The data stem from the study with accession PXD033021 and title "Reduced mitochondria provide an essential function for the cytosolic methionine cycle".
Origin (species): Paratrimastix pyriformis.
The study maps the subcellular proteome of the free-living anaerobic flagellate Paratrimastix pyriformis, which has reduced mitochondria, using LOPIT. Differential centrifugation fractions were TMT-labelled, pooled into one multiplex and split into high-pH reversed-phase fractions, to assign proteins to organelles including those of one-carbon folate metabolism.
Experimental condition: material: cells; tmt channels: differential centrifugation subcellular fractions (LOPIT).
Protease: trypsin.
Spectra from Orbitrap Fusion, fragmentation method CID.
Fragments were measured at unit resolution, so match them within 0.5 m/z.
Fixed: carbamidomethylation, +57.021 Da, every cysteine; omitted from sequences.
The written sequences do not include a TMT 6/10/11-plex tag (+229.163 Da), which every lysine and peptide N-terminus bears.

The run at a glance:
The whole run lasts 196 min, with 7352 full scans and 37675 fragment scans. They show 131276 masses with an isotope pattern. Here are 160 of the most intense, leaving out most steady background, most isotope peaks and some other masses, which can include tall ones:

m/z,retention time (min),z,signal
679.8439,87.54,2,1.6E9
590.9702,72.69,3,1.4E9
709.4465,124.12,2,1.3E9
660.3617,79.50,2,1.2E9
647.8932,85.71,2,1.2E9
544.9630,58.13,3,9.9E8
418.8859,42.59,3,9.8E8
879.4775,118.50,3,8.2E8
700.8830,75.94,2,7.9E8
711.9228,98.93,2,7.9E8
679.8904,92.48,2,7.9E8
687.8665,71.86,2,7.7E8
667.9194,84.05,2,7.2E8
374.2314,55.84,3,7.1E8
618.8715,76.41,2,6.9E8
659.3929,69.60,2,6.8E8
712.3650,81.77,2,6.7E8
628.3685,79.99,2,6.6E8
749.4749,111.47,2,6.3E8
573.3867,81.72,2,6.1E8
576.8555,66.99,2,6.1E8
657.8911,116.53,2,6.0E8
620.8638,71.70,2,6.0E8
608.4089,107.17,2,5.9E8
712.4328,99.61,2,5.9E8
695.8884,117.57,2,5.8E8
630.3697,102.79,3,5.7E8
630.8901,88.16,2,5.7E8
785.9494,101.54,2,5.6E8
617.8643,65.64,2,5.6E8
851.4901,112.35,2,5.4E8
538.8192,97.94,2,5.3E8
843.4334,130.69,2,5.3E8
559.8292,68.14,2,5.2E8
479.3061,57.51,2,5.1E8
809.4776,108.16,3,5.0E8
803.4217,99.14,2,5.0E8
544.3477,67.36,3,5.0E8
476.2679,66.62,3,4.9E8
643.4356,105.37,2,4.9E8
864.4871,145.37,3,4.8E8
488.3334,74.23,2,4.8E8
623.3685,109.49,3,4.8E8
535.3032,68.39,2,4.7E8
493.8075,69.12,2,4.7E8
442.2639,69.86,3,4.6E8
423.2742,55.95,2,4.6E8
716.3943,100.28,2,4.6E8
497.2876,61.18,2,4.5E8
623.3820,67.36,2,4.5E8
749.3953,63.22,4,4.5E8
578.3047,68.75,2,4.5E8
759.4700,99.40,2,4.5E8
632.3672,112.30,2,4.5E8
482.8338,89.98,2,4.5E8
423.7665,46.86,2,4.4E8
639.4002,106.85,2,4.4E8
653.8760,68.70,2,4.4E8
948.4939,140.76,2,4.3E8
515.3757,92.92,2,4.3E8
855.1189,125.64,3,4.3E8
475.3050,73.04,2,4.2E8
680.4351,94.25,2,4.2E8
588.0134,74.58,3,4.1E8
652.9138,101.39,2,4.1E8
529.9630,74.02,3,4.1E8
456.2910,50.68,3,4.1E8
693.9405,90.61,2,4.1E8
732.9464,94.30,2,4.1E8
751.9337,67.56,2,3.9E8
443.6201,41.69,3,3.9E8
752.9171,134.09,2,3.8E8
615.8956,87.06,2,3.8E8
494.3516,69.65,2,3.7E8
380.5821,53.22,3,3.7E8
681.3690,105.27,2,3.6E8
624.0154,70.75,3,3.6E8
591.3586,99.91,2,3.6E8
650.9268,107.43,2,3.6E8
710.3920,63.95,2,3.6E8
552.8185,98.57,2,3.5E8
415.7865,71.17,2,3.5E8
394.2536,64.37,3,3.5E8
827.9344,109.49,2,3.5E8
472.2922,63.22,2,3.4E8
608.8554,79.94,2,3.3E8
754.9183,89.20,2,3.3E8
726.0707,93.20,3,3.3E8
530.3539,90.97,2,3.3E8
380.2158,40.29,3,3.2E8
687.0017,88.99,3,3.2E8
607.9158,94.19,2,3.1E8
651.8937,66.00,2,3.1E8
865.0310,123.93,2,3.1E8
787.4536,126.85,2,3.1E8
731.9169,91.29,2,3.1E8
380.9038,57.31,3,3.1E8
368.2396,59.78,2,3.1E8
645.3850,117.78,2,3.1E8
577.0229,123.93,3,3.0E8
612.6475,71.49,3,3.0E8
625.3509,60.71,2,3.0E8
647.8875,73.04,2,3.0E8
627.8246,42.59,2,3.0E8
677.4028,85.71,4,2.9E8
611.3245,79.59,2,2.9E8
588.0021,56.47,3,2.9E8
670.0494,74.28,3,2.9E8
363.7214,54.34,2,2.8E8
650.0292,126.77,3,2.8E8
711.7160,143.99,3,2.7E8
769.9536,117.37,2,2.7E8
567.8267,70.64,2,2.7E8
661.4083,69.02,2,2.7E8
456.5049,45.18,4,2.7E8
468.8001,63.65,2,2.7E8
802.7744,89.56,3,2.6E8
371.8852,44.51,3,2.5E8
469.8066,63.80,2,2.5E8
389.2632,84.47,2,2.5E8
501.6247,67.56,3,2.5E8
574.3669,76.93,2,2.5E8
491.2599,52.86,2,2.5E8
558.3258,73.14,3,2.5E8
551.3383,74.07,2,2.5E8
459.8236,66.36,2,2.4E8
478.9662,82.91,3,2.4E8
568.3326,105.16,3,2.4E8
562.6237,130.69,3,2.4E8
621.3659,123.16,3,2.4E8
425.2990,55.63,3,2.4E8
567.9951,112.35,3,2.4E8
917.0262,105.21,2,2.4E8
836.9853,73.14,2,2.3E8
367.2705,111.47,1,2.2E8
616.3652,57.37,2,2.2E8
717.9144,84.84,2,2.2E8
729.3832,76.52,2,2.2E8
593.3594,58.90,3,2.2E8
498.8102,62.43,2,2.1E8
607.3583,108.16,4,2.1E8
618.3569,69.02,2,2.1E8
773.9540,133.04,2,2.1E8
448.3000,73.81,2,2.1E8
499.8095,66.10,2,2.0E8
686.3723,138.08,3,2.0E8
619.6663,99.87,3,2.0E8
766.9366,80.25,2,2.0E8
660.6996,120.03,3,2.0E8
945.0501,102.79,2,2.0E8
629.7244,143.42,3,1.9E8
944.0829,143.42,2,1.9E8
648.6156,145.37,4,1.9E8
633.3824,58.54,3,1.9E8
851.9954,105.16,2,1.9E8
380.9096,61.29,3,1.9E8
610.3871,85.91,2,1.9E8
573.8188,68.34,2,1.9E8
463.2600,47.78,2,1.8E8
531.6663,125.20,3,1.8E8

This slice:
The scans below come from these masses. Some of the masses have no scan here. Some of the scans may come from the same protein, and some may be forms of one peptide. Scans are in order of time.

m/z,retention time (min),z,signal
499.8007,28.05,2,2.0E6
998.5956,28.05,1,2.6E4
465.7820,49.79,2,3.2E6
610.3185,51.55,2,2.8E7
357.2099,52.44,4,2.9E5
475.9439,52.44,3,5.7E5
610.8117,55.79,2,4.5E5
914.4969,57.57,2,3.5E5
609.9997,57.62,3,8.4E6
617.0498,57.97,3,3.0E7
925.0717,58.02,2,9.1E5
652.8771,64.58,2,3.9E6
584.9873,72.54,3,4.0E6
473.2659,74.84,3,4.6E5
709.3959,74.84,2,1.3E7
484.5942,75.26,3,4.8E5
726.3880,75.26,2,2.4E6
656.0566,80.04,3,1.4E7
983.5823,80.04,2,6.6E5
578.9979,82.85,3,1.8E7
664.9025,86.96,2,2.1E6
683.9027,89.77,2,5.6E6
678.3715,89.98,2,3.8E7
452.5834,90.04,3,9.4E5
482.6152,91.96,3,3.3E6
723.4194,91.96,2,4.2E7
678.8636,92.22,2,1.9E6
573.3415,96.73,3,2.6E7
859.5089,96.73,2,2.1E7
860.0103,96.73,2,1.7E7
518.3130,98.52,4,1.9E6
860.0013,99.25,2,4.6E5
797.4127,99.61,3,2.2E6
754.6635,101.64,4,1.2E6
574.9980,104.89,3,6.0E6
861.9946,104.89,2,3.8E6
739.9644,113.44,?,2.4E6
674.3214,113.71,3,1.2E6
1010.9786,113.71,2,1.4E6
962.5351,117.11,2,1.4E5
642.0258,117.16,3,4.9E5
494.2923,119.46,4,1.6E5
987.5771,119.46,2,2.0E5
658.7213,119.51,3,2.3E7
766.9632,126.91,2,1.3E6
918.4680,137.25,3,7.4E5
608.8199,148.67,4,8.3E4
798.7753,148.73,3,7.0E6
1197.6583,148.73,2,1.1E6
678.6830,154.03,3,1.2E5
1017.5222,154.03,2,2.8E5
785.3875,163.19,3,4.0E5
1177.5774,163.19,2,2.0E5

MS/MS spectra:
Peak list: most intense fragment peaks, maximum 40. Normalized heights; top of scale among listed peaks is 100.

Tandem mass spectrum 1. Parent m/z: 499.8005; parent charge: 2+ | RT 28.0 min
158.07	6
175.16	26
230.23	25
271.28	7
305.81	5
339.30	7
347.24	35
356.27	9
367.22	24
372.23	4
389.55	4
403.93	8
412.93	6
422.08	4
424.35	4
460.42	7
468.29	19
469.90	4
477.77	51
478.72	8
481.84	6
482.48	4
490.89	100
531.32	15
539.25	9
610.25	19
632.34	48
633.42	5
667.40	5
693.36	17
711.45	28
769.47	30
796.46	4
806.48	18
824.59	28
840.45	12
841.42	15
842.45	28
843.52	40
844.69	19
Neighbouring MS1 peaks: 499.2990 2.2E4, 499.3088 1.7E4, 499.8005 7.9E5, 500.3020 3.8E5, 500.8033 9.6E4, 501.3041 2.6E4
Suggested sequence: HTAATLR
Confidence: near certain, 99%
Identified fragments:
m/z 175.16: y1+
m/z 460.42: y4+
m/z 531.32: y5+
m/z 632.34: y6+
m/z 367.22: b1+
m/z 468.29: b2+
m/z 539.25: b3+
m/z 610.25: b4+
m/z 305.81: b4++
m/z 711.45: b5+
m/z 356.27: b5++
m/z 824.59: b6+
m/z 158.07: y1-NH3+
m/z 271.28: y2-NH3+
m/z 372.23: y3-NH3+
m/z 693.36: b5-H2O+
m/z 347.24: b5-H2O++
m/z 806.48: b6-H2O+
m/z 339.30: a1+
m/z 796.46: a6+
m/z 490.89: p-H2O++
m/z 633.42: y6+ isotope

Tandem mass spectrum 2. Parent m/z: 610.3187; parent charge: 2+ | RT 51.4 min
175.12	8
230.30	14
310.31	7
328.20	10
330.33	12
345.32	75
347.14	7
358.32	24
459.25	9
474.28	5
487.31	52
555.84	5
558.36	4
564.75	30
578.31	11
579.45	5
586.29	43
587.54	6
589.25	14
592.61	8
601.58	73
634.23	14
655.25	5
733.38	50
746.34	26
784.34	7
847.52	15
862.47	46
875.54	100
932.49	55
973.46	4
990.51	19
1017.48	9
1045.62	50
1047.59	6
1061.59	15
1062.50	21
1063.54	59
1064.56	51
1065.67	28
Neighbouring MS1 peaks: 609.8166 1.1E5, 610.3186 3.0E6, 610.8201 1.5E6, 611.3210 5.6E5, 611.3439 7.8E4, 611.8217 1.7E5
Suggested sequence: QEVCEGLR
Confidence: near certain, 99%
Identified fragments:
m/z 175.12: y1+
m/z 345.32: y3+
m/z 474.28: y4+
m/z 634.23: y5+
m/z 733.38: y6+
m/z 862.47: y7+
m/z 358.32: b1+
m/z 487.31: b2+
m/z 586.29: b3+
m/z 746.34: b4+
m/z 875.54: b5+
m/z 932.49: b6+
m/z 1045.62: b7+
m/z 328.20: y3-NH3+
m/z 330.33: a1+
m/z 459.25: a2+
m/z 558.36: a3+
m/z 847.52: a5+
m/z 601.58: p-H2O++

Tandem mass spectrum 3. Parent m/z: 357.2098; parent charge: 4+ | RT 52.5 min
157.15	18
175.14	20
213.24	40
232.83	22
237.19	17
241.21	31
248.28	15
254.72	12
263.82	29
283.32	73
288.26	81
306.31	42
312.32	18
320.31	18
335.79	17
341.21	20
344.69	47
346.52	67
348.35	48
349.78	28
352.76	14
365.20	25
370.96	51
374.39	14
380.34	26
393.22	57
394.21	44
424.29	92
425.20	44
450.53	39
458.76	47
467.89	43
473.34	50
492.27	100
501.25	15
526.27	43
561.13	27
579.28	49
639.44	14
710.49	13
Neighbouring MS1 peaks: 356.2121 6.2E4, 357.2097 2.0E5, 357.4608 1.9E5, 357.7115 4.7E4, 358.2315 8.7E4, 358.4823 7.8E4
Suggested sequence: YVSHALTHLR
Confidence: near certain, 99%
Identified fragments:
m/z 175.14: y1+
m/z 288.26: y2+
m/z 425.20: y3+
m/z 213.24: y3++
m/z 526.27: y4+
m/z 263.82: y4++
m/z 639.44: y5+
m/z 320.31: y5++
m/z 710.49: y6+
m/z 424.29: y7++
m/z 283.32: y7+++
m/z 467.89: y8++
m/z 312.32: y8+++
m/z 393.22: b1+
m/z 492.27: b2+
m/z 579.28: b3+
m/z 501.25: b7++
m/z 380.34: b8+++
m/z 157.15: y1-H2O+
m/z 365.20: a1+
m/z 352.76: p-H2O++++

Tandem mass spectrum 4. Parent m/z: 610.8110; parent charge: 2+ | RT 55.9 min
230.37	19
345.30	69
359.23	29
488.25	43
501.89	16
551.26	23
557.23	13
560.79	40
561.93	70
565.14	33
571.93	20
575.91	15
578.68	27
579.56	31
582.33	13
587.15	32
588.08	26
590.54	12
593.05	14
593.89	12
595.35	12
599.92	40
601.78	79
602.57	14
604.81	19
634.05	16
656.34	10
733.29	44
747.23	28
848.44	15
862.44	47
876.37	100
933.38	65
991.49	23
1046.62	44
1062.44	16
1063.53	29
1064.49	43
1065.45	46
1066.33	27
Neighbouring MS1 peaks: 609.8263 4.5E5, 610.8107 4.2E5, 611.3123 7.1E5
Relative to scan 2, the neutral mass is about 0.98 Da heavier. The peaks in common include that scan's y3+, y5+, y6+ and y7+.
Suggested sequence: Q[Deamidated]EVCEGLR
Confidence: near certain, 99%
Identified fragments:
m/z 345.30: y3+
m/z 634.05: y5+
m/z 733.29: y6+
m/z 862.44: y7+
m/z 359.23: b1+
m/z 488.25: b2+
m/z 587.15: b3+
m/z 747.23: b4+
m/z 876.37: b5+
m/z 933.38: b6+
m/z 1046.62: b7+
m/z 601.78: p-H2O++

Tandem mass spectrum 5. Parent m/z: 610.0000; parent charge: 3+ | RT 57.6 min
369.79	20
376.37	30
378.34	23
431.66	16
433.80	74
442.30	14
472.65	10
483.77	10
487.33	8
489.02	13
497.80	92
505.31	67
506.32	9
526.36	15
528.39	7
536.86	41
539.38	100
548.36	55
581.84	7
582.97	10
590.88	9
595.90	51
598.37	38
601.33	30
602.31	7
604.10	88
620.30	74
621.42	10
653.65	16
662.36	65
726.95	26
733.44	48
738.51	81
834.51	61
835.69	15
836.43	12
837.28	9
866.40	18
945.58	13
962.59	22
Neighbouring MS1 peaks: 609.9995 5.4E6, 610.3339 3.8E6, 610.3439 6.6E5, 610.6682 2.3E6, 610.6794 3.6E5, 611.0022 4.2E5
Suggested sequence: ELEHQQTLDEK
Confidence: near certain, 99%
Identified fragments:
m/z 376.37: y1+
m/z 505.31: y2+
m/z 620.30: y3+
m/z 733.44: y4+
m/z 834.51: y5+
m/z 962.59: y6+
m/z 601.33: b3+
m/z 738.51: b4+
m/z 369.79: b4++
m/z 866.40: b5+
m/z 433.80: b5++
m/z 497.80: b6++
m/z 548.36: b7++
m/z 662.36: b9++
m/z 487.33: y2-H2O+
m/z 604.10: p-H2O+++
m/z 506.32: y2+ isotope
m/z 621.42: y3+ isotope
m/z 835.69: y5+ isotope

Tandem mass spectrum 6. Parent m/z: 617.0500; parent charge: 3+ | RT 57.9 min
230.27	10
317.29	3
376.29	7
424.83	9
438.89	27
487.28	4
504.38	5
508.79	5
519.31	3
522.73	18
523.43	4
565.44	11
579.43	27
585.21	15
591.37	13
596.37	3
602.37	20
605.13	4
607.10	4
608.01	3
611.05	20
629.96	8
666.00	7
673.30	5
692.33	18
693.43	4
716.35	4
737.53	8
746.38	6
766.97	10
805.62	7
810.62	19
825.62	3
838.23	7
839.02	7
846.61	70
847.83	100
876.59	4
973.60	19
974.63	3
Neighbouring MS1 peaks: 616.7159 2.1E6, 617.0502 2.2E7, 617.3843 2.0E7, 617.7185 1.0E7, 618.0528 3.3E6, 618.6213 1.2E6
Suggested sequence: STTKPALTSQK
Confidence: near certain, 99%
Identified fragments:
m/z 376.29: y1+
m/z 504.38: y2+
m/z 591.37: y3+
m/z 692.33: y4+
m/z 805.62: y5+
m/z 666.00: y8++
m/z 766.97: y10++
m/z 317.29: b1+
m/z 519.31: b3+
m/z 522.73: b6++
m/z 579.43: b7++
m/z 629.96: b8++
m/z 737.53: b10++
m/z 438.89: y6++ or b4++
m/z 973.60: y7+ or b5+
m/z 611.05: p-H2O+++
m/z 693.43: y4+ isotope

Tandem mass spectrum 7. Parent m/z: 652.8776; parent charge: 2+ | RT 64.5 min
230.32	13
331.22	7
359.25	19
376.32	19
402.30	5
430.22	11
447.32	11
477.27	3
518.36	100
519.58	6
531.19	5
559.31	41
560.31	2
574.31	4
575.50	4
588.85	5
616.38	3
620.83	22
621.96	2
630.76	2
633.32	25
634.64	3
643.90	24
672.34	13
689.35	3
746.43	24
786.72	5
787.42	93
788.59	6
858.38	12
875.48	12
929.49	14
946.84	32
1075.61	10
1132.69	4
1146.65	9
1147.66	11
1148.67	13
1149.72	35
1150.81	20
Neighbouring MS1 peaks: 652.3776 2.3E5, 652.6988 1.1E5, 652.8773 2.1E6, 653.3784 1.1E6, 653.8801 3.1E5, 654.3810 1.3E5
Suggested sequence: EAEIDAAK
Confidence: near certain, 99%
Identified fragments:
m/z 376.32: y1+
m/z 447.32: y2+
m/z 518.36: y3+
m/z 633.32: y4+
m/z 746.43: y5+
m/z 875.48: y6+
m/z 359.25: b1+
m/z 430.22: b2+
m/z 559.31: b3+
m/z 672.34: b4+
m/z 787.42: b5+
m/z 858.38: b6+
m/z 929.49: b7+
m/z 616.38: y4-NH3+
m/z 331.22: a1+
m/z 402.30: a2+
m/z 531.19: a3+
m/z 643.90: p-H2O++
m/z 560.31: b3+ isotope
m/z 788.59: b5+ isotope

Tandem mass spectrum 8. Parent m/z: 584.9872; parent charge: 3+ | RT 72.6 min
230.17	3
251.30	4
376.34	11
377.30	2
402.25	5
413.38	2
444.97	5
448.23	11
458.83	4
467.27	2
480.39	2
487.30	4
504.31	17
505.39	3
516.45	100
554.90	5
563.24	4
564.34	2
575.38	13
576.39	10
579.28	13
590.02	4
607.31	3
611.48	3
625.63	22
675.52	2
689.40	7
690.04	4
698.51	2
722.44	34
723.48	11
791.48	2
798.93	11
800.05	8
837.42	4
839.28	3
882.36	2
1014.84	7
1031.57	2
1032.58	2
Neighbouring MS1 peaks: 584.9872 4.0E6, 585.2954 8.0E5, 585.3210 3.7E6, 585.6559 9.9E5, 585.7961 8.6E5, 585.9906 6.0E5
Suggested sequence: RDAACIDFAQK
Confidence: near certain, 99%
Identified fragments:
m/z 376.34: y1+
m/z 504.31: y2+
m/z 575.38: y3+
m/z 722.44: y4+
m/z 837.42: y5+
m/z 251.30: b2++
m/z 402.25: b5++
m/z 458.83: b6++
m/z 1031.57: b7+
m/z 516.45: b7++
m/z 590.02: b8++
m/z 625.63: b9++
m/z 689.40: b10++
m/z 487.30: y2-NH3+
m/z 579.28: p-H2O+++
m/z 377.30: y1+ isotope
m/z 505.39: y2+ isotope
m/z 723.48: y4+ isotope
m/z 1032.58: b7+ isotope

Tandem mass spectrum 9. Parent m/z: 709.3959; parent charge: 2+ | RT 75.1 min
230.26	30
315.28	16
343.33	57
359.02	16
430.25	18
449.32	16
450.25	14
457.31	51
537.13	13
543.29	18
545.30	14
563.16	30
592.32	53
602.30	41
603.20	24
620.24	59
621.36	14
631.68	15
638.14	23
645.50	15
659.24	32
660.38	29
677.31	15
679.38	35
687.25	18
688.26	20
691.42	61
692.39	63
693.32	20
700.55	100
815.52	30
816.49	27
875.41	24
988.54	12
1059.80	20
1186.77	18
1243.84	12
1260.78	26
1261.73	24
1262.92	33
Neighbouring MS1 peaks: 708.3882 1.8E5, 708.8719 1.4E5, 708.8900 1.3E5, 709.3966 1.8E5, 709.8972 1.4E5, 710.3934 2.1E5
Suggested sequence: EAITTQLAEGR
Confidence: near certain, 99%
Identified fragments:
m/z 545.30: y5+
m/z 875.41: y8+
m/z 988.54: y9+
m/z 1059.80: y10+
m/z 359.02: b1+
m/z 430.25: b2+
m/z 543.29: b3+
m/z 1186.77: b9+
m/z 1243.84: b10+
m/z 700.55: p-H2O++

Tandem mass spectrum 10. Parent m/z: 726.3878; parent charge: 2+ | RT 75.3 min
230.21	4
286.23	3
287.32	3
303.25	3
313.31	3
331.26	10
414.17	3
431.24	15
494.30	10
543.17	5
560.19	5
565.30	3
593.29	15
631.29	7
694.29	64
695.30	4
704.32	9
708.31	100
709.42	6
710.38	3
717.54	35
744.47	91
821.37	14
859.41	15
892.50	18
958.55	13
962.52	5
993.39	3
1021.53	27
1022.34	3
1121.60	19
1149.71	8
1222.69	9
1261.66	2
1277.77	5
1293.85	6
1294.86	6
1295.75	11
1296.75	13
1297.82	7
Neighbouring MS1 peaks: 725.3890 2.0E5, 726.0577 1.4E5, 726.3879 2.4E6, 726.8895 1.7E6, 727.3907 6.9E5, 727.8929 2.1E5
Suggested sequence: TYVDLAEQQR
Confidence: near certain, 99%
Identified fragments:
m/z 431.24: y3+
m/z 560.19: y4+
m/z 631.29: y5+
m/z 744.47: y6+
m/z 859.41: y7+
m/z 958.55: y8+
m/z 1121.60: y9+
m/z 331.26: b1+
m/z 494.30: b2+
m/z 593.29: b3+
m/z 708.31: b4+
m/z 821.37: b5+
m/z 892.50: b6+
m/z 1021.53: b7+
m/z 1149.71: b8+
m/z 1277.77: b9+
m/z 286.23: y2-NH3+
m/z 414.17: y3-NH3+
m/z 543.17: y4-NH3+
m/z 565.30: a3+
m/z 717.54: p-H2O++
m/z 709.42: b4+ isotope
m/z 1022.34: b7+ isotope

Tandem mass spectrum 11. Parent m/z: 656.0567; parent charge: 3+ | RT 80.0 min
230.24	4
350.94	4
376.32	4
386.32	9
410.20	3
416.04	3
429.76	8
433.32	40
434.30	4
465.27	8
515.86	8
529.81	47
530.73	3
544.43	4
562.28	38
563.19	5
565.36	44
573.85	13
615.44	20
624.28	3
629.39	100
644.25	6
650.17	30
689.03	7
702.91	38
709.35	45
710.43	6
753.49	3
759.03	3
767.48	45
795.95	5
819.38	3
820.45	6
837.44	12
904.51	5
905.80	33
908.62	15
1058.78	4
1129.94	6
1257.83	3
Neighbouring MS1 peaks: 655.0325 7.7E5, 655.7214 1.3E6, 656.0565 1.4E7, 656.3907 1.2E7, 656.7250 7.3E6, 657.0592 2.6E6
Suggested sequence: KLASAEAQFEGK
Confidence: near certain, 99%
Identified fragments:
m/z 376.32: y1+
m/z 433.32: y2+
m/z 562.28: y3+
m/z 709.35: y4+
m/z 837.44: y5+
m/z 908.62: y6+
m/z 350.94: b2++
m/z 386.32: b3++
m/z 429.76: b4++
m/z 465.27: b5++
m/z 1058.78: b6+
m/z 529.81: b6++
m/z 1129.94: b7+
m/z 565.36: b7++
m/z 1257.83: b8+
m/z 629.39: b8++
m/z 702.91: b9++
m/z 767.48: b10++
m/z 795.95: b11++
m/z 544.43: y3-H2O+
m/z 819.38: y5-H2O+
m/z 820.45: y5-NH3+
m/z 753.49: b3-H2O+
m/z 650.17: p-H2O+++
m/z 434.30: y2+ isotope
m/z 563.19: y3+ isotope
m/z 710.43: y4+ isotope

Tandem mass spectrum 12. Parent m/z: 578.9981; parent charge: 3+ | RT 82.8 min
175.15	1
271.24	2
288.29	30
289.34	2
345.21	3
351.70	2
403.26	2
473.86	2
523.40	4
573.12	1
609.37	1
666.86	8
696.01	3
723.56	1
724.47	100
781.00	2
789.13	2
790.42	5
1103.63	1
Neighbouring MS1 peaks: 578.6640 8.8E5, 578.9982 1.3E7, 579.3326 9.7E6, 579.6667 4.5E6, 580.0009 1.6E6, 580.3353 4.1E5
Suggested sequence: DKPFVTADDLR
Confidence: near certain, 99%
Identified fragments:
m/z 175.15: y1+
m/z 288.29: y2+
m/z 403.26: y3+
m/z 696.01: y10++
m/z 345.21: b1+
m/z 523.40: b5++
m/z 666.86: b8++
m/z 724.47: b9++

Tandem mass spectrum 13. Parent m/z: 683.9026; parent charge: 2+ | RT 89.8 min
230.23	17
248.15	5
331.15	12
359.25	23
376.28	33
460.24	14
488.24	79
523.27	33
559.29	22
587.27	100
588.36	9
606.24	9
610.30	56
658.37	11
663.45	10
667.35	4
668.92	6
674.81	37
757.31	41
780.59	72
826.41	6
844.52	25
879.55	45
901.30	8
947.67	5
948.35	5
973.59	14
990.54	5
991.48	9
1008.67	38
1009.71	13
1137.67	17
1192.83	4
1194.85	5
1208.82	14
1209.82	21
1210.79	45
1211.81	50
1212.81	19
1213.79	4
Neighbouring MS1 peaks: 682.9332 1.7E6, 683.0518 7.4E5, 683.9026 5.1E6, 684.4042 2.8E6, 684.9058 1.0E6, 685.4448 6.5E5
Suggested sequence: EEVVASFK
Confidence: near certain, 99%
Identified fragments:
m/z 376.28: y1+
m/z 523.27: y2+
m/z 610.30: y3+
m/z 780.59: y5+
m/z 879.55: y6+
m/z 1008.67: y7+
m/z 359.25: b1+
m/z 488.24: b2+
m/z 587.27: b3+
m/z 757.31: b5+
m/z 844.52: b6+
m/z 991.48: b7+
m/z 663.45: y4-H2O+
m/z 990.54: y7-H2O+
m/z 826.41: b6-H2O+
m/z 973.59: b7-H2O+
m/z 331.15: a1+
m/z 460.24: a2+
m/z 559.29: a3+
m/z 658.37: a4+
m/z 674.81: p-H2O++
m/z 588.36: b3+ isotope
m/z 1009.71: y7+ isotope

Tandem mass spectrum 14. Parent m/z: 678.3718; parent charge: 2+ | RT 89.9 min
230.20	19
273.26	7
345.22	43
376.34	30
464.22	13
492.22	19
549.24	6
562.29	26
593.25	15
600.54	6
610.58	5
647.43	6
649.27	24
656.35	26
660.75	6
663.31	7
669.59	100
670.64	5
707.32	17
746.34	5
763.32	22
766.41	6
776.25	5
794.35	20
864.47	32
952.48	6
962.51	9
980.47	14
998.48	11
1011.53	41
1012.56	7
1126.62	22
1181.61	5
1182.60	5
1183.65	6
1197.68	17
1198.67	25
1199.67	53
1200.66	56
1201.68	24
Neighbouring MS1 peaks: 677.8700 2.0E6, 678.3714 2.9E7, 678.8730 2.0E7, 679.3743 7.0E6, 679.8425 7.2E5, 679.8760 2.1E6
Suggested sequence: DFTNSWK
Confidence: near certain, 99%
Identified fragments:
m/z 376.34: y1+
m/z 562.29: y2+
m/z 649.27: y3+
m/z 763.32: y4+
m/z 864.47: y5+
m/z 1011.53: y6+
m/z 345.22: b1+
m/z 492.22: b2+
m/z 593.25: b3+
m/z 707.32: b4+
m/z 794.35: b5+
m/z 980.47: b6+
m/z 746.34: y4-NH3+
m/z 776.25: b5-H2O+
m/z 962.51: b6-H2O+
m/z 464.22: a2+
m/z 766.41: a5+
m/z 952.48: a6+
m/z 669.59: p-H2O++
m/z 1012.56: y6+ isotope

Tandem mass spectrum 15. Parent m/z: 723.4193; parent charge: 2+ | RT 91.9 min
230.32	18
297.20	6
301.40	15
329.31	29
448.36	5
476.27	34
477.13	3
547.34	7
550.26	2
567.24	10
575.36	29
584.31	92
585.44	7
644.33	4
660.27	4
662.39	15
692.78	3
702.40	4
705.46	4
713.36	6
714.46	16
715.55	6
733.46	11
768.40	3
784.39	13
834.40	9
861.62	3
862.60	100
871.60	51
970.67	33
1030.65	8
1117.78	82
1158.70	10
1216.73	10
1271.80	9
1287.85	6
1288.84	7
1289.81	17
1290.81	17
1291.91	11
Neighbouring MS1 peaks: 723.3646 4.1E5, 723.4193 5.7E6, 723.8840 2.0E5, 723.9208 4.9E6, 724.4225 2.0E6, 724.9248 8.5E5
Suggested sequence: VFVSAEPAQIR
Confidence: near certain, 99%
Identified fragments:
m/z 584.31: y5+
m/z 713.36: y6+
m/z 784.39: y7+
m/z 871.60: y8+
m/z 970.67: y9+
m/z 1117.78: y10+
m/z 329.31: b1+
m/z 476.27: b2+
m/z 575.36: b3+
m/z 662.39: b4+
m/z 733.46: b5+
m/z 862.60: b6+
m/z 1030.65: b8+
m/z 1158.70: b9+
m/z 1271.80: b10+
m/z 567.24: y5-NH3+
m/z 644.33: b4-H2O+
m/z 301.40: a1+
m/z 448.36: a2+
m/z 547.34: a3+
m/z 705.46: a5+
m/z 714.46: p-H2O++
m/z 477.13: b2+ isotope
m/z 585.44: y5+ isotope

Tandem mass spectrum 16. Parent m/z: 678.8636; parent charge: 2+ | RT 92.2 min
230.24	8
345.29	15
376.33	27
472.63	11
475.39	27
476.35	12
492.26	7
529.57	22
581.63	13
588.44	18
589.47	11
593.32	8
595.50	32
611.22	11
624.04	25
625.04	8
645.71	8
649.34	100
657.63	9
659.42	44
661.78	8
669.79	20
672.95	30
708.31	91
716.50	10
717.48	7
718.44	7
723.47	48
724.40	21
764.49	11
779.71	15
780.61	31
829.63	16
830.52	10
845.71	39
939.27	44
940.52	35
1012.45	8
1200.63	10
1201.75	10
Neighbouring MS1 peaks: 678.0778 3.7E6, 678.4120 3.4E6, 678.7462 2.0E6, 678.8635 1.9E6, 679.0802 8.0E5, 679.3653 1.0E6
Relative to scan 14, the neutral mass is about 0.98 Da heavier. Recurring here: that scan's b1+, b2+, b3+, y1+ and y3+.
Suggested sequence: DFTN[Deamidated]SWK
Confidence: near certain, 98%
Identified fragments:
m/z 376.33: y1+
m/z 649.34: y3+
m/z 764.49: y4+
m/z 1012.45: y6+
m/z 345.29: b1+
m/z 492.26: b2+
m/z 593.32: b3+
m/z 708.31: b4+
m/z 669.79: p-H2O++

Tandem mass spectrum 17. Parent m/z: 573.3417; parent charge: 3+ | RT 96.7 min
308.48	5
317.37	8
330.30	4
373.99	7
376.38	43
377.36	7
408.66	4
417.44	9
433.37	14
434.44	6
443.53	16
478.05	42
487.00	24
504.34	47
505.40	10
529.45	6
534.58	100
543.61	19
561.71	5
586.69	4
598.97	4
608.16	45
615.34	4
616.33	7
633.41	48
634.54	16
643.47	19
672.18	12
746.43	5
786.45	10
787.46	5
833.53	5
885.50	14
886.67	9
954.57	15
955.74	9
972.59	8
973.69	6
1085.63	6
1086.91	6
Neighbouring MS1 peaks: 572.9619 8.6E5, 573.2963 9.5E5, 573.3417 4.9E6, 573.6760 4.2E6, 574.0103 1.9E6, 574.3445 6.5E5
Suggested sequence: IQVSEVSIEQK
Confidence: near certain, 99%
Identified fragments:
m/z 376.38: y1+
m/z 504.34: y2+
m/z 633.41: y3+
m/z 317.37: y3++
m/z 746.43: y4+
m/z 373.99: y4++
m/z 833.53: y5+
m/z 417.44: y5++
m/z 786.45: b5+
m/z 885.50: b6+
m/z 443.53: b6++
m/z 972.59: b7+
m/z 487.00: b7++
m/z 1085.63: b8+
m/z 543.61: b8++
m/z 608.16: b9++
m/z 672.18: b10++
m/z 616.33: y3-NH3+
m/z 954.57: b7-H2O+
m/z 478.05: b7-H2O++
m/z 534.58: b8-H2O++
m/z 598.97: b9-H2O++
m/z 377.36: y1+ isotope
m/z 505.40: y2+ isotope
m/z 634.54: y3+ isotope
m/z 787.46: b5+ isotope
m/z 886.67: b6+ isotope
m/z 955.74: b7-H2O+ isotope
m/z 973.69: b7+ isotope

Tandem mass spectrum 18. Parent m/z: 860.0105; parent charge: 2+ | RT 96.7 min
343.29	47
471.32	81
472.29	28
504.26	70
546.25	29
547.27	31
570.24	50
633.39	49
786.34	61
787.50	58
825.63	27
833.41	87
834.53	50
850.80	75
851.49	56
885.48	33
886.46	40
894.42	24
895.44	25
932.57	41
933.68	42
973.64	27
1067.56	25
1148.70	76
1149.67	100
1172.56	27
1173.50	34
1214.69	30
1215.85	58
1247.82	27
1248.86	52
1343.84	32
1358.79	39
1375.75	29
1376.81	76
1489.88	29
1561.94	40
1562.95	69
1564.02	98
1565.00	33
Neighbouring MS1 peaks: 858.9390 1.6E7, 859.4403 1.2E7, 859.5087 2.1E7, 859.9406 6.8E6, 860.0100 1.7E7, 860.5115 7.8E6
Suggested sequence: IQVSEVSIEQK as its M+1 isotope
Confidence: near certain, 99%
Identified fragments:
m/z 504.26: y2+
m/z 633.39: y3+
m/z 833.41: y5+
m/z 932.57: y6+
m/z 1148.70: y8+
m/z 1247.82: y9+
m/z 1375.75: y10+
m/z 343.29: b1+
m/z 471.32: b2+
m/z 570.24: b3+
m/z 786.34: b5+
m/z 885.48: b6+
m/z 1214.69: b9+
m/z 1067.56: b8-H2O+
m/z 850.80: p-H2O++
m/z 472.29: b2+ isotope
m/z 834.53: y5+ isotope

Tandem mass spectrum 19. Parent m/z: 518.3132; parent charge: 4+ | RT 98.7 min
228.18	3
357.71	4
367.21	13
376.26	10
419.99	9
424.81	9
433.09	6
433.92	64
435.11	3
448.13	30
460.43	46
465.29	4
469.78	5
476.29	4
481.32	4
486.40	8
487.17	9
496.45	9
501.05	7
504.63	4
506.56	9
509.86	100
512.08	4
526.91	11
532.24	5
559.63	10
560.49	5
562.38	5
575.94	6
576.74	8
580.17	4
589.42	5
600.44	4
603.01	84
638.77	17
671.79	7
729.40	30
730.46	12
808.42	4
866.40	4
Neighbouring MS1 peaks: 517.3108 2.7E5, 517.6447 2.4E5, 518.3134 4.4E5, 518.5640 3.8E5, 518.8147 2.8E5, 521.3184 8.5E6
Suggested sequence: ISGLEHWVADKK
Confidence: near certain, 99%
Identified fragments:
m/z 376.26: y1+
m/z 367.21: y2++
m/z 460.43: y4++
m/z 509.86: y5++
m/z 603.01: y6++
m/z 448.13: y7+++
m/z 487.17: b3+
m/z 600.44: b4+
m/z 729.40: b5+
m/z 866.40: b6+
m/z 433.92: b6++
m/z 526.91: b7++
m/z 424.81: y3++ or b6-H2O++
m/z 576.74: b8++ or y11+++
m/z 730.46: b5+ isotope

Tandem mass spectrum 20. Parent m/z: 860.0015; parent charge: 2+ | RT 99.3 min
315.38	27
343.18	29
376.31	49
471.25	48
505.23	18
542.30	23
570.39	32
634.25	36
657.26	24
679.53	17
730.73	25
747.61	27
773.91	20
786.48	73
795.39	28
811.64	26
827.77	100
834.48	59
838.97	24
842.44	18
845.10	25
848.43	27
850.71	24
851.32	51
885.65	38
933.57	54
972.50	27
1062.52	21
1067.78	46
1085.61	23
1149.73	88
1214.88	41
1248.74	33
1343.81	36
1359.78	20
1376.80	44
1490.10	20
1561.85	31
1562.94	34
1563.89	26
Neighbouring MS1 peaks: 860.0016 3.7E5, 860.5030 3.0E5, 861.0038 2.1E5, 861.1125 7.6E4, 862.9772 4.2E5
Compared with scan 17, the neutral mass is about 0.99 Da heavier. The peaks in common include that scan's b5+, b6+, b7+, b8+ and y1+.
Suggested sequence: IQVSEVSIEQ[Deamidated]K
Confidence: near certain, 99%
Identified fragments:
m/z 376.31: y1+
m/z 505.23: y2+
m/z 634.25: y3+
m/z 747.61: y4+
m/z 834.48: y5+
m/z 933.57: y6+
m/z 1062.52: y7+
m/z 1149.73: y8+
m/z 1248.74: y9+
m/z 1376.80: y10+
m/z 343.18: b1+
m/z 471.25: b2+
m/z 570.39: b3+
m/z 657.26: b4+
m/z 786.48: b5+
m/z 885.65: b6+
m/z 972.50: b7+
m/z 1085.61: b8+
m/z 1214.88: b9+
m/z 1343.81: b10+
m/z 1359.78: y10-NH3+
m/z 315.38: a1+
m/z 542.30: a3+
m/z 851.32: p-H2O++

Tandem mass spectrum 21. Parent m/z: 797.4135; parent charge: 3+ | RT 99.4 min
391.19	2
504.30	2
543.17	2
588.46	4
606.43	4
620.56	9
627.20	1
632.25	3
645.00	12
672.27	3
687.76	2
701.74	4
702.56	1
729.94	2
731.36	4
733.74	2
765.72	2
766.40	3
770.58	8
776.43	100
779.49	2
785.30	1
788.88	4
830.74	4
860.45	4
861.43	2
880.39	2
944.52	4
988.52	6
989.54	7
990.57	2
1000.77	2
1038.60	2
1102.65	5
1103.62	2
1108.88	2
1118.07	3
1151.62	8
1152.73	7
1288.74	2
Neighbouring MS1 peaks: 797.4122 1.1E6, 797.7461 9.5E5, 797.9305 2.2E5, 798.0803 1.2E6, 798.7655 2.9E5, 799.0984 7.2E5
Suggested sequence: LAEEM[Oxidation]LGLHYQEVQISER
Confidence: near certain, 99%
Identified fragments:
m/z 391.19: y3+
m/z 504.30: y4+
m/z 632.25: y5+
m/z 731.36: y6+
m/z 860.45: y7+
m/z 988.52: y8+
m/z 1151.62: y9+
m/z 645.00: y10++
m/z 672.27: b4+
m/z 989.54: b7+
m/z 1102.65: b8+
m/z 620.56: b9++
m/z 1000.77: b15++
m/z 861.43: y7+ isotope
m/z 990.57: b7+ isotope
m/z 1103.62: b8+ isotope
m/z 1152.73: y9+ isotope

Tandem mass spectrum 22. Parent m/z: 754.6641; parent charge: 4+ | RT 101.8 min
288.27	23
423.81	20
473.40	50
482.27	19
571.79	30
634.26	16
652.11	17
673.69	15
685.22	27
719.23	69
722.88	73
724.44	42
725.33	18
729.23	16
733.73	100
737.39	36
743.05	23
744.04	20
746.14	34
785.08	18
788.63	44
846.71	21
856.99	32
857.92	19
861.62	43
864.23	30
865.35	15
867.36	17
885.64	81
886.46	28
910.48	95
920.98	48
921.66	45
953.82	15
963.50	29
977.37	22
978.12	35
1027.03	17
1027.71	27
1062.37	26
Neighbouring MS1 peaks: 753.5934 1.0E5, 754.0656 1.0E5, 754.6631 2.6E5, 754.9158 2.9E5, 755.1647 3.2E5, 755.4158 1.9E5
Suggested sequence: EQFETVVLAGHQTQKPAFEELR
Confidence: near certain, 99%
Identified fragments:
m/z 288.27: y2+
m/z 861.62: y7+
m/z 724.44: y10++
m/z 788.63: y11++
m/z 856.99: y12++
m/z 571.79: y12+++
m/z 885.64: y13++
m/z 920.98: y14++
m/z 977.37: y15++
m/z 1027.03: y16++
m/z 685.22: y16+++
m/z 634.26: b3+
m/z 864.23: b5+
m/z 963.50: b6+
m/z 482.27: b6++
m/z 1062.37: b7+
m/z 785.08: b12++
m/z 719.23: b15+++
m/z 867.36: b19+++
m/z 910.48: b20+++
m/z 865.35: b5+ isotope

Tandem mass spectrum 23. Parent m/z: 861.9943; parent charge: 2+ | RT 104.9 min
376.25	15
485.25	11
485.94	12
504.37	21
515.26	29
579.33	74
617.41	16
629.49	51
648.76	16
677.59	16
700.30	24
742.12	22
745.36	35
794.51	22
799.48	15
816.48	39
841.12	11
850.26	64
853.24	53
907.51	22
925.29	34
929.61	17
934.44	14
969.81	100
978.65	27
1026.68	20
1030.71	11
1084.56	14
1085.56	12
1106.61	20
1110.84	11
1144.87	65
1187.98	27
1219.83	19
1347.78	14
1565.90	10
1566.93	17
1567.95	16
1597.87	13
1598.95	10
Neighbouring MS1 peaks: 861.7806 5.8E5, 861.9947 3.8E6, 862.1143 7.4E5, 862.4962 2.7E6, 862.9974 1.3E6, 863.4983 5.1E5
Suggested sequence: SFDNTLAGAIQK
Confidence: near certain, 99%
Identified fragments:
m/z 376.25: y1+
m/z 504.37: y2+
m/z 617.41: y3+
m/z 745.36: y5+
m/z 816.48: y6+
m/z 929.61: y7+
m/z 1030.71: y8+
m/z 1144.87: y9+
m/z 579.33: b3+
m/z 794.51: b5+
m/z 907.51: b6+
m/z 978.65: b7+
m/z 1106.61: b9+
m/z 1219.83: b10+
m/z 1347.78: b11+
m/z 799.48: y6-NH3+
m/z 853.24: p-H2O++

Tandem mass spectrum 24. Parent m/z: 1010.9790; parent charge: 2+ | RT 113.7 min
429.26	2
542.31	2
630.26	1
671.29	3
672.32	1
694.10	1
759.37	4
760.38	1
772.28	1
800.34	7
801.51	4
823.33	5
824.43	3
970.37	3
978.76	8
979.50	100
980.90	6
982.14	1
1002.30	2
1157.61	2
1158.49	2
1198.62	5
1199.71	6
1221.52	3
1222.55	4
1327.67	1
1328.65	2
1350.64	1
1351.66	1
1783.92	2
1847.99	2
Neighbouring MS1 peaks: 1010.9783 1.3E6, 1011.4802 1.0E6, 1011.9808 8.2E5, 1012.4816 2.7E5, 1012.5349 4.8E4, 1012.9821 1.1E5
Suggested sequence: GAALEEPWDELGSM[Oxidation]DR
Confidence: very likely, 90%
Identified fragments:
m/z 823.33: y7+
m/z 1221.52: y10+
m/z 429.26: b3+
m/z 542.31: b4+
m/z 671.29: b5+
m/z 800.34: b6+
m/z 1198.62: b9+
m/z 1327.67: b10+
m/z 672.32: b5+ isotope
m/z 824.43: y7+ isotope

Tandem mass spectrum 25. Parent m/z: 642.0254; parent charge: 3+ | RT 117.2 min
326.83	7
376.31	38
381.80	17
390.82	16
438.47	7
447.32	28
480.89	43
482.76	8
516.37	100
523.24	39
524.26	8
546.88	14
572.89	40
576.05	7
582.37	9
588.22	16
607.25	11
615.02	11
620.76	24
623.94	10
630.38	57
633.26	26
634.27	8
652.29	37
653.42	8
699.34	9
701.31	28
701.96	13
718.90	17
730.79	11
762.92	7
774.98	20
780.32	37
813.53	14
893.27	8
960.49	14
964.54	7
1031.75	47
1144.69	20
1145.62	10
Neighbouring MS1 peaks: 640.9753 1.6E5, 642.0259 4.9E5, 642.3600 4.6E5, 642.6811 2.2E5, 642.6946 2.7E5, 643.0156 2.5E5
Suggested sequence: LENINFALQEM[Oxidation]K
Confidence: near certain, 99%
Identified fragments:
m/z 376.31: y1+
m/z 523.24: y2+
m/z 652.29: y3+
m/z 326.83: y3++
m/z 780.32: y4+
m/z 390.82: y4++
m/z 893.27: y5+
m/z 447.32: y5++
m/z 964.54: y6+
m/z 482.76: y6++
m/z 699.34: b4+
m/z 813.53: b5+
m/z 960.49: b6+
m/z 480.89: b6++
m/z 1031.75: b7+
m/z 516.37: b7++
m/z 1144.69: b8+
m/z 572.89: b8++
m/z 701.31: b10++
m/z 774.98: b11++
m/z 524.26: y2+ isotope
m/z 653.42: y3+ isotope
m/z 1145.62: b8+ isotope

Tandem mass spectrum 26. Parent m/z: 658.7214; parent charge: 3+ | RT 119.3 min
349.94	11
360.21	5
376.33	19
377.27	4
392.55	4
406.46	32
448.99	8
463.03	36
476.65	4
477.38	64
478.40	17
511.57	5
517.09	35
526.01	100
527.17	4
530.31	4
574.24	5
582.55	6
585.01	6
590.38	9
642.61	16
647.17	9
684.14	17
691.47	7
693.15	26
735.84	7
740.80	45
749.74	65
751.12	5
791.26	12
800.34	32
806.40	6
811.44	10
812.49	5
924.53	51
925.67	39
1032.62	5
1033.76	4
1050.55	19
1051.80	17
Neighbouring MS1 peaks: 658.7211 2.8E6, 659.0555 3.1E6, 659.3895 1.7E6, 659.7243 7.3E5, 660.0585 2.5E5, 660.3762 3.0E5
Suggested sequence: HYPALIPFDTLTK
Confidence: near certain, 99%
Identified fragments:
m/z 376.33: y1+
m/z 590.38: y3+
m/z 691.47: y4+
m/z 806.40: y5+
m/z 1050.55: y7+
m/z 526.01: y7++
m/z 582.55: y8++
m/z 530.31: b2+
m/z 349.94: b4++
m/z 811.44: b5+
m/z 406.46: b5++
m/z 924.53: b6+
m/z 463.03: b6++
m/z 511.57: b7++
m/z 585.01: b8++
m/z 642.61: b9++
m/z 693.15: b10++
m/z 749.74: b11++
m/z 800.34: b12++
m/z 1032.62: y7-H2O+
m/z 684.14: b10-H2O++
m/z 477.38: y2+ or y6++
m/z 377.27: y1+ isotope
m/z 812.49: b5+ isotope
m/z 925.67: b6+ isotope

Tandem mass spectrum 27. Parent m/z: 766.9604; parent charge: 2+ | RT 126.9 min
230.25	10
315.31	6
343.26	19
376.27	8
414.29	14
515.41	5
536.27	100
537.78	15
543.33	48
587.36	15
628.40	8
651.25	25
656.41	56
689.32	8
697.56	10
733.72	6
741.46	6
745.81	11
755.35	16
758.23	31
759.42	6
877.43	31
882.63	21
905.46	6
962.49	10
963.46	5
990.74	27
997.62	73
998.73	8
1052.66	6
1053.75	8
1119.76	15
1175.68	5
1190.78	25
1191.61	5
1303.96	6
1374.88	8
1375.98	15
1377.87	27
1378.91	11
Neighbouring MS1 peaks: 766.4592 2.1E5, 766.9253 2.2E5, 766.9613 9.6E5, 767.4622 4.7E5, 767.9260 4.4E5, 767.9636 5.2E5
Suggested sequence: LAEIILDCK
Confidence: near certain, 99%
Identified fragments:
m/z 376.27: y1+
m/z 536.27: y2+
m/z 651.25: y3+
m/z 877.43: y5+
m/z 990.74: y6+
m/z 1119.76: y7+
m/z 1190.78: y8+
m/z 343.26: b1+
m/z 414.29: b2+
m/z 543.33: b3+
m/z 656.41: b4+
m/z 882.63: b6+
m/z 997.62: b7+
m/z 315.31: a1+
m/z 515.41: a3+
m/z 628.40: a4+
m/z 741.46: a5+
m/z 758.23: p-H2O++
m/z 998.73: b7+ isotope
m/z 1191.61: y8+ isotope

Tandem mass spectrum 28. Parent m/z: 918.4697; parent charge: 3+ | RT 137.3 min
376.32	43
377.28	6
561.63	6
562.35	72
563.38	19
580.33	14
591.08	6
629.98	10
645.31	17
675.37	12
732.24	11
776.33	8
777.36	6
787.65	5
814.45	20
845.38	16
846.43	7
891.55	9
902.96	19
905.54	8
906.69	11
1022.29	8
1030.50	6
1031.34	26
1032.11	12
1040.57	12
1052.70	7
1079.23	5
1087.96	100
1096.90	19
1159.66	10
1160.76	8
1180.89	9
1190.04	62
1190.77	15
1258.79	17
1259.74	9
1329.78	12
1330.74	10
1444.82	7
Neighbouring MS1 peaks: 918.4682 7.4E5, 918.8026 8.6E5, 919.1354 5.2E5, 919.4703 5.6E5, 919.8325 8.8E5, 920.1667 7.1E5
Suggested sequence: ACLASLGQEVADEQM[Oxidation]ETLWK
Confidence: near certain, 99%
Identified fragments:
m/z 376.32: y1+
m/z 562.35: y2+
m/z 675.37: y3+
m/z 776.33: y4+
m/z 905.54: y5+
m/z 1052.70: y6+
m/z 591.08: y7++
m/z 645.31: b4+
m/z 732.24: b5+
m/z 845.38: b6+
m/z 1030.50: b8+
m/z 1159.66: b9+
m/z 580.33: b9++
m/z 1258.79: b10+
m/z 629.98: b10++
m/z 1329.78: b11+
m/z 1444.82: b12+
m/z 787.65: b13++
m/z 1096.90: b18++
m/z 1190.04: b19++
m/z 1087.96: b18-H2O++
m/z 1180.89: y7+ or b19-H2O++
m/z 377.28: y1+ isotope
m/z 563.38: y2+ isotope
m/z 846.43: b6+ isotope
m/z 1160.76: b9+ isotope
m/z 1259.74: b10+ isotope
m/z 1330.74: b11+ isotope

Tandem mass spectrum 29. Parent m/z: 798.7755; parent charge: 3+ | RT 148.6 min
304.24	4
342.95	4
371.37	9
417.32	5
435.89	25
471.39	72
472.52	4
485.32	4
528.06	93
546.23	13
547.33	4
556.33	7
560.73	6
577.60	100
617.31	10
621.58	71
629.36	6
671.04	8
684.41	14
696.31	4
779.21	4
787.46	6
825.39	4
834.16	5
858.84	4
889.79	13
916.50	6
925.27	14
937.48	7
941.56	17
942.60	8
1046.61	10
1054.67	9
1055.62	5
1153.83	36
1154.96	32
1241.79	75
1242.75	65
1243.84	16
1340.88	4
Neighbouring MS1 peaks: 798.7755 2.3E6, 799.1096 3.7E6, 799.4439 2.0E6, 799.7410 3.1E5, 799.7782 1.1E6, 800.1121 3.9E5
Suggested sequence: AIAAQGEALVPEVDALAELER
Confidence: near certain, 99%
Identified fragments:
m/z 304.24: y2+
m/z 417.32: y3+
m/z 546.23: y4+
m/z 617.31: y5+
m/z 916.50: y8+
m/z 1241.79: y11+
m/z 621.58: y11++
m/z 1340.88: y12+
m/z 671.04: y12++
m/z 485.32: b3+
m/z 556.33: b4+
m/z 684.41: b5+
m/z 371.37: b6++
m/z 435.89: b7++
m/z 941.56: b8+
m/z 471.39: b8++
m/z 1054.67: b9+
m/z 528.06: b9++
m/z 1153.83: b10+
m/z 577.60: b10++
m/z 889.79: b16++
m/z 925.27: b17++
m/z 547.33: y4+ isotope
m/z 942.60: b8+ isotope
m/z 1055.62: b9+ isotope
m/z 1154.96: b10+ isotope
m/z 1242.75: y11+ isotope

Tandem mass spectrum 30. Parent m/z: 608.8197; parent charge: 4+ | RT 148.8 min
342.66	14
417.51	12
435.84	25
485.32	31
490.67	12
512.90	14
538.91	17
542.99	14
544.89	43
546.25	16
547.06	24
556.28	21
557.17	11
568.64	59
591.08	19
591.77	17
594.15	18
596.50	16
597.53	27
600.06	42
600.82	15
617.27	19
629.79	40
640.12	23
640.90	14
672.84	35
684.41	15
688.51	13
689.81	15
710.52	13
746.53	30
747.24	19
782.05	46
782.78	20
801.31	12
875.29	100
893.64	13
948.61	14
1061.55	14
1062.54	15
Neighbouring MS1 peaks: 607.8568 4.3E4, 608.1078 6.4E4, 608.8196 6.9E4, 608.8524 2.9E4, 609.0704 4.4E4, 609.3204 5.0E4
Against scan 29, the neutral mass is about 37.95 Da heavier. Recurring here: scan 29's b3+, b4+, b5+, y4+ and y5+. Moved by the same mass, divided by the ion's charge: that scan's y11++ to 640.12, y12++ to 689.81.
Suggested sequence: AIAAQGEALVPEVDALAELER plus a calcium ion in place of two protons (+37.947 Da), site not determined
Confidence: very likely, 90%
Identified fragments:
m/z 546.25: y4+
m/z 617.27: y5+
m/z 801.31: y7+
m/z 591.77: y10++
m/z 640.12: y11++
m/z 689.81: y12++
m/z 746.53: y13++
m/z 782.05: y14++
m/z 875.29: y16++
m/z 485.32: b3+
m/z 556.28: b4+
m/z 684.41: b5+
m/z 568.64: b10-H2O++

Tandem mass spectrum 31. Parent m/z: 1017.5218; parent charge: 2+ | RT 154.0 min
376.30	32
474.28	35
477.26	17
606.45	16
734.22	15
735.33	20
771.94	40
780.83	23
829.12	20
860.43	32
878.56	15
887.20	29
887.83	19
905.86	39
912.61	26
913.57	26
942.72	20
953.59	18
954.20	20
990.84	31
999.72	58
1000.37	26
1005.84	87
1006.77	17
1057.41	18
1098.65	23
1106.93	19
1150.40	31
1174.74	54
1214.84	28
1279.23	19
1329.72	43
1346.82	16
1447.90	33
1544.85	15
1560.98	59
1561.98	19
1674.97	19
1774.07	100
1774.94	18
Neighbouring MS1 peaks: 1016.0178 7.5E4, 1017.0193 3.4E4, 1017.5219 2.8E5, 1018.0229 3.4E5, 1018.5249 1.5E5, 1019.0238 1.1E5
Suggested sequence: IFLDNDNLGDTLGGVQN
Confidence: very likely, 90%
Identified fragments:
m/z 474.28: y5+
m/z 860.43: y9+
m/z 1544.85: y15+
m/z 1174.74: b8+
m/z 1346.82: b10+
m/z 1447.90: b11+
m/z 1560.98: b12+
m/z 1674.97: b14+
m/z 1774.07: b15+
m/z 1214.84: b9-NH3+
m/z 1329.72: b10-NH3+
m/z 1561.98: b12+ isotope
m/z 1774.94: b15+ isotope

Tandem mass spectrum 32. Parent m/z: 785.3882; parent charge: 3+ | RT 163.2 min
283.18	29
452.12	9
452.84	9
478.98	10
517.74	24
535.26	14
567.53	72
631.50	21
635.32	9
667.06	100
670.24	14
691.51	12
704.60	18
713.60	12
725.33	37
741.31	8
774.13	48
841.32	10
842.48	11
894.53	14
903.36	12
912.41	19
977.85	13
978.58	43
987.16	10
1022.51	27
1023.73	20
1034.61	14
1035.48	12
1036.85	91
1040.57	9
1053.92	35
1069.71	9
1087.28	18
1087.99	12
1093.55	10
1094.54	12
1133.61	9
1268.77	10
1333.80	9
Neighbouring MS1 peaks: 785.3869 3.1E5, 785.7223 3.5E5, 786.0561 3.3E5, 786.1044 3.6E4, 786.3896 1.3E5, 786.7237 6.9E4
Suggested sequence: MLDANEMVQAPDELSVVTY
Confidence: very likely, 90%
Identified fragments:
m/z 283.18: y2+
m/z 1022.51: y9+
m/z 1093.55: y10+
m/z 774.13: b5+
m/z 903.36: b6+
m/z 1034.61: b7+
m/z 1133.61: b8+
m/z 567.53: b8++
m/z 631.50: b9++
m/z 667.06: b10++
m/z 987.16: b16++
m/z 1036.85: b17++
m/z 1087.28: b18++

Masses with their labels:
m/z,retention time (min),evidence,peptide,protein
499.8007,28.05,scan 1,HTAATLR,Alpha-actinin A (A0ABQ8U4V7)
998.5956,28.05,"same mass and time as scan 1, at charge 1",HTAATLR,Alpha-actinin A (A0ABQ8U4V7)
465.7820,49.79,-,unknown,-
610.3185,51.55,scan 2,QEVCEGLR,Alpha-actinin A (A0ABQ8U4V7)
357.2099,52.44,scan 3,YVSHALTHLR,Alpha-actinin A (A0ABQ8U4V7)
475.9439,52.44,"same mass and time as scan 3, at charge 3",YVSHALTHLR,Alpha-actinin A (A0ABQ8U4V7)
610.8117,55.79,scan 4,Q[Deamidated]EVCEGLR,Alpha-actinin A (A0ABQ8U4V7)
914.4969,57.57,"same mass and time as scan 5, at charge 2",ELEHQQTLDEK,Alpha-actinin A (A0ABQ8U4V7)
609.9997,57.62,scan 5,ELEHQQTLDEK,Alpha-actinin A (A0ABQ8U4V7)
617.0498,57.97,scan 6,STTKPALTSQK,Alpha-actinin A (A0ABQ8U4V7)
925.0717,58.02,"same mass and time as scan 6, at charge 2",STTKPALTSQK,Alpha-actinin A (A0ABQ8U4V7)
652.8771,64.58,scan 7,EAEIDAAK,Alpha-actinin A (A0ABQ8U4V7)
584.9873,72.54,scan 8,RDAACIDFAQK,Alpha-actinin A (A0ABQ8U4V7)
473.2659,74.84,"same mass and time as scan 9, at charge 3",EAITTQLAEGR,Alpha-actinin A (A0ABQ8U4V7)
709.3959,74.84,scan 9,EAITTQLAEGR,Alpha-actinin A (A0ABQ8U4V7)
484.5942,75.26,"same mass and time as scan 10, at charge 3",TYVDLAEQQR,Alpha-actinin A (A0ABQ8U4V7)
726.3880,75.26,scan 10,TYVDLAEQQR,Alpha-actinin A (A0ABQ8U4V7)
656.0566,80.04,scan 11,KLASAEAQFEGK,Alpha-actinin A (A0ABQ8U4V7)
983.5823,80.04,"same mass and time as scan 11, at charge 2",KLASAEAQFEGK,Alpha-actinin A (A0ABQ8U4V7)
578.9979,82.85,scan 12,DKPFVTADDLR,Alpha-actinin A (A0ABQ8U4V7)
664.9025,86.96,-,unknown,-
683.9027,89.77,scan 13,EEVVASFK,Alpha-actinin A (A0ABQ8U4V7)
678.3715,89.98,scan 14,DFTNSWK,Alpha-actinin A (A0ABQ8U4V7)
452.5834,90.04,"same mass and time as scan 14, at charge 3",DFTNSWK,Alpha-actinin A (A0ABQ8U4V7)
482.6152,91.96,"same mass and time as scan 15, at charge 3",VFVSAEPAQIR,Alpha-actinin A (A0ABQ8U4V7)
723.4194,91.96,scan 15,VFVSAEPAQIR,Alpha-actinin A (A0ABQ8U4V7)
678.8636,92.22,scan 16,DFTN[Deamidated]SWK,Alpha-actinin A (A0ABQ8U4V7)
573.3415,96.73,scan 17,IQVSEVSIEQK,Alpha-actinin A (A0ABQ8U4V7)
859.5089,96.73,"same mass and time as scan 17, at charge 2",IQVSEVSIEQK,Alpha-actinin A (A0ABQ8U4V7)
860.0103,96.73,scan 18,IQVSEVSIEQK as its M+1 isotope,Alpha-actinin A (A0ABQ8U4V7)
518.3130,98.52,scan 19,ISGLEHWVADKK,Alpha-actinin A (A0ABQ8U4V7)
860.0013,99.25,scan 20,IQVSEVSIEQ[Deamidated]K,Alpha-actinin A (A0ABQ8U4V7)
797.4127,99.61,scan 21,LAEEM[Oxidation]LGLHYQEVQISER,Alpha-actinin A (A0ABQ8U4V7)
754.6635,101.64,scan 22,EQFETVVLAGHQTQKPAFEELR,Alpha-actinin A (A0ABQ8U4V7)
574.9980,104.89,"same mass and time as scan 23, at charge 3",SFDNTLAGAIQK,Alpha-actinin A (A0ABQ8U4V7)
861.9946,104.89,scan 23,SFDNTLAGAIQK,Alpha-actinin A (A0ABQ8U4V7)
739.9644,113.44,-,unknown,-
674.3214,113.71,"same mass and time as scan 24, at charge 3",GAALEEPWDELGSM[Oxidation]DR,Alpha-actinin A (A0ABQ8U4V7)
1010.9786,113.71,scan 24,GAALEEPWDELGSM[Oxidation]DR,Alpha-actinin A (A0ABQ8U4V7)
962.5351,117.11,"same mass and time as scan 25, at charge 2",LENINFALQEM[Oxidation]K,Alpha-actinin A (A0ABQ8U4V7)
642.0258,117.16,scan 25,LENINFALQEM[Oxidation]K,Alpha-actinin A (A0ABQ8U4V7)
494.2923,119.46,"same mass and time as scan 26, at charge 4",HYPALIPFDTLTK,Alpha-actinin A (A0ABQ8U4V7)
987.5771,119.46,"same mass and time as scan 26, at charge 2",HYPALIPFDTLTK,Alpha-actinin A (A0ABQ8U4V7)
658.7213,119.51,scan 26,HYPALIPFDTLTK,Alpha-actinin A (A0ABQ8U4V7)
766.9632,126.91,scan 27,LAEIILDCK,Alpha-actinin A (A0ABQ8U4V7)
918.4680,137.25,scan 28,ACLASLGQEVADEQM[Oxidation]ETLWK,Alpha-actinin A (A0ABQ8U4V7)
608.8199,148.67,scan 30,"AIAAQGEALVPEVDALAELER plus a calcium ion in place of two protons (+37.947 Da), site not determined",Alpha-actinin A (A0ABQ8U4V7)
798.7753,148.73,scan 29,AIAAQGEALVPEVDALAELER,Alpha-actinin A (A0ABQ8U4V7)
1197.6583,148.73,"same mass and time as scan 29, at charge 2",AIAAQGEALVPEVDALAELER,Alpha-actinin A (A0ABQ8U4V7)
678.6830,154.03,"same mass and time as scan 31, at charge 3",IFLDNDNLGDTLGGVQN,Alpha-actinin A (A0ABQ8U4V7)
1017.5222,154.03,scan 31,IFLDNDNLGDTLGGVQN,Alpha-actinin A (A0ABQ8U4V7)
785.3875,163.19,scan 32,MLDANEMVQAPDELSVVTY,Alpha-actinin A (A0ABQ8U4V7)
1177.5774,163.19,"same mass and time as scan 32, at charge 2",MLDANEMVQAPDELSVVTY,Alpha-actinin A (A0ABQ8U4V7)

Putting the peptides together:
- Scans 1, 2, 3, 4, 5, 6, 7, 8, 9, 10, 11, 12, 13, 14, 15, 16, 17, 18, 19, 20, 21, 22, 23, 24, 25, 26, 27, 28, 29, 30, 31 and 32: 27 peptides of Alpha-actinin A (PAPYR_10900, A0ABQ8U4V7). These scans cover residues 48-56, 72-83, 86-96, 114-124, 148-154, 166-178, 201-219, 279-290, 299-309, 420-460, 486-503, 643-653, 663-672, 801-821, 836-842, 854-864, 953-962, 1115-1130, 1191-1201, 1234-1255, 1304-1311, 1350-1357, 1449-1468, 1497-1504 and 1509-1519 of its 1554 residues.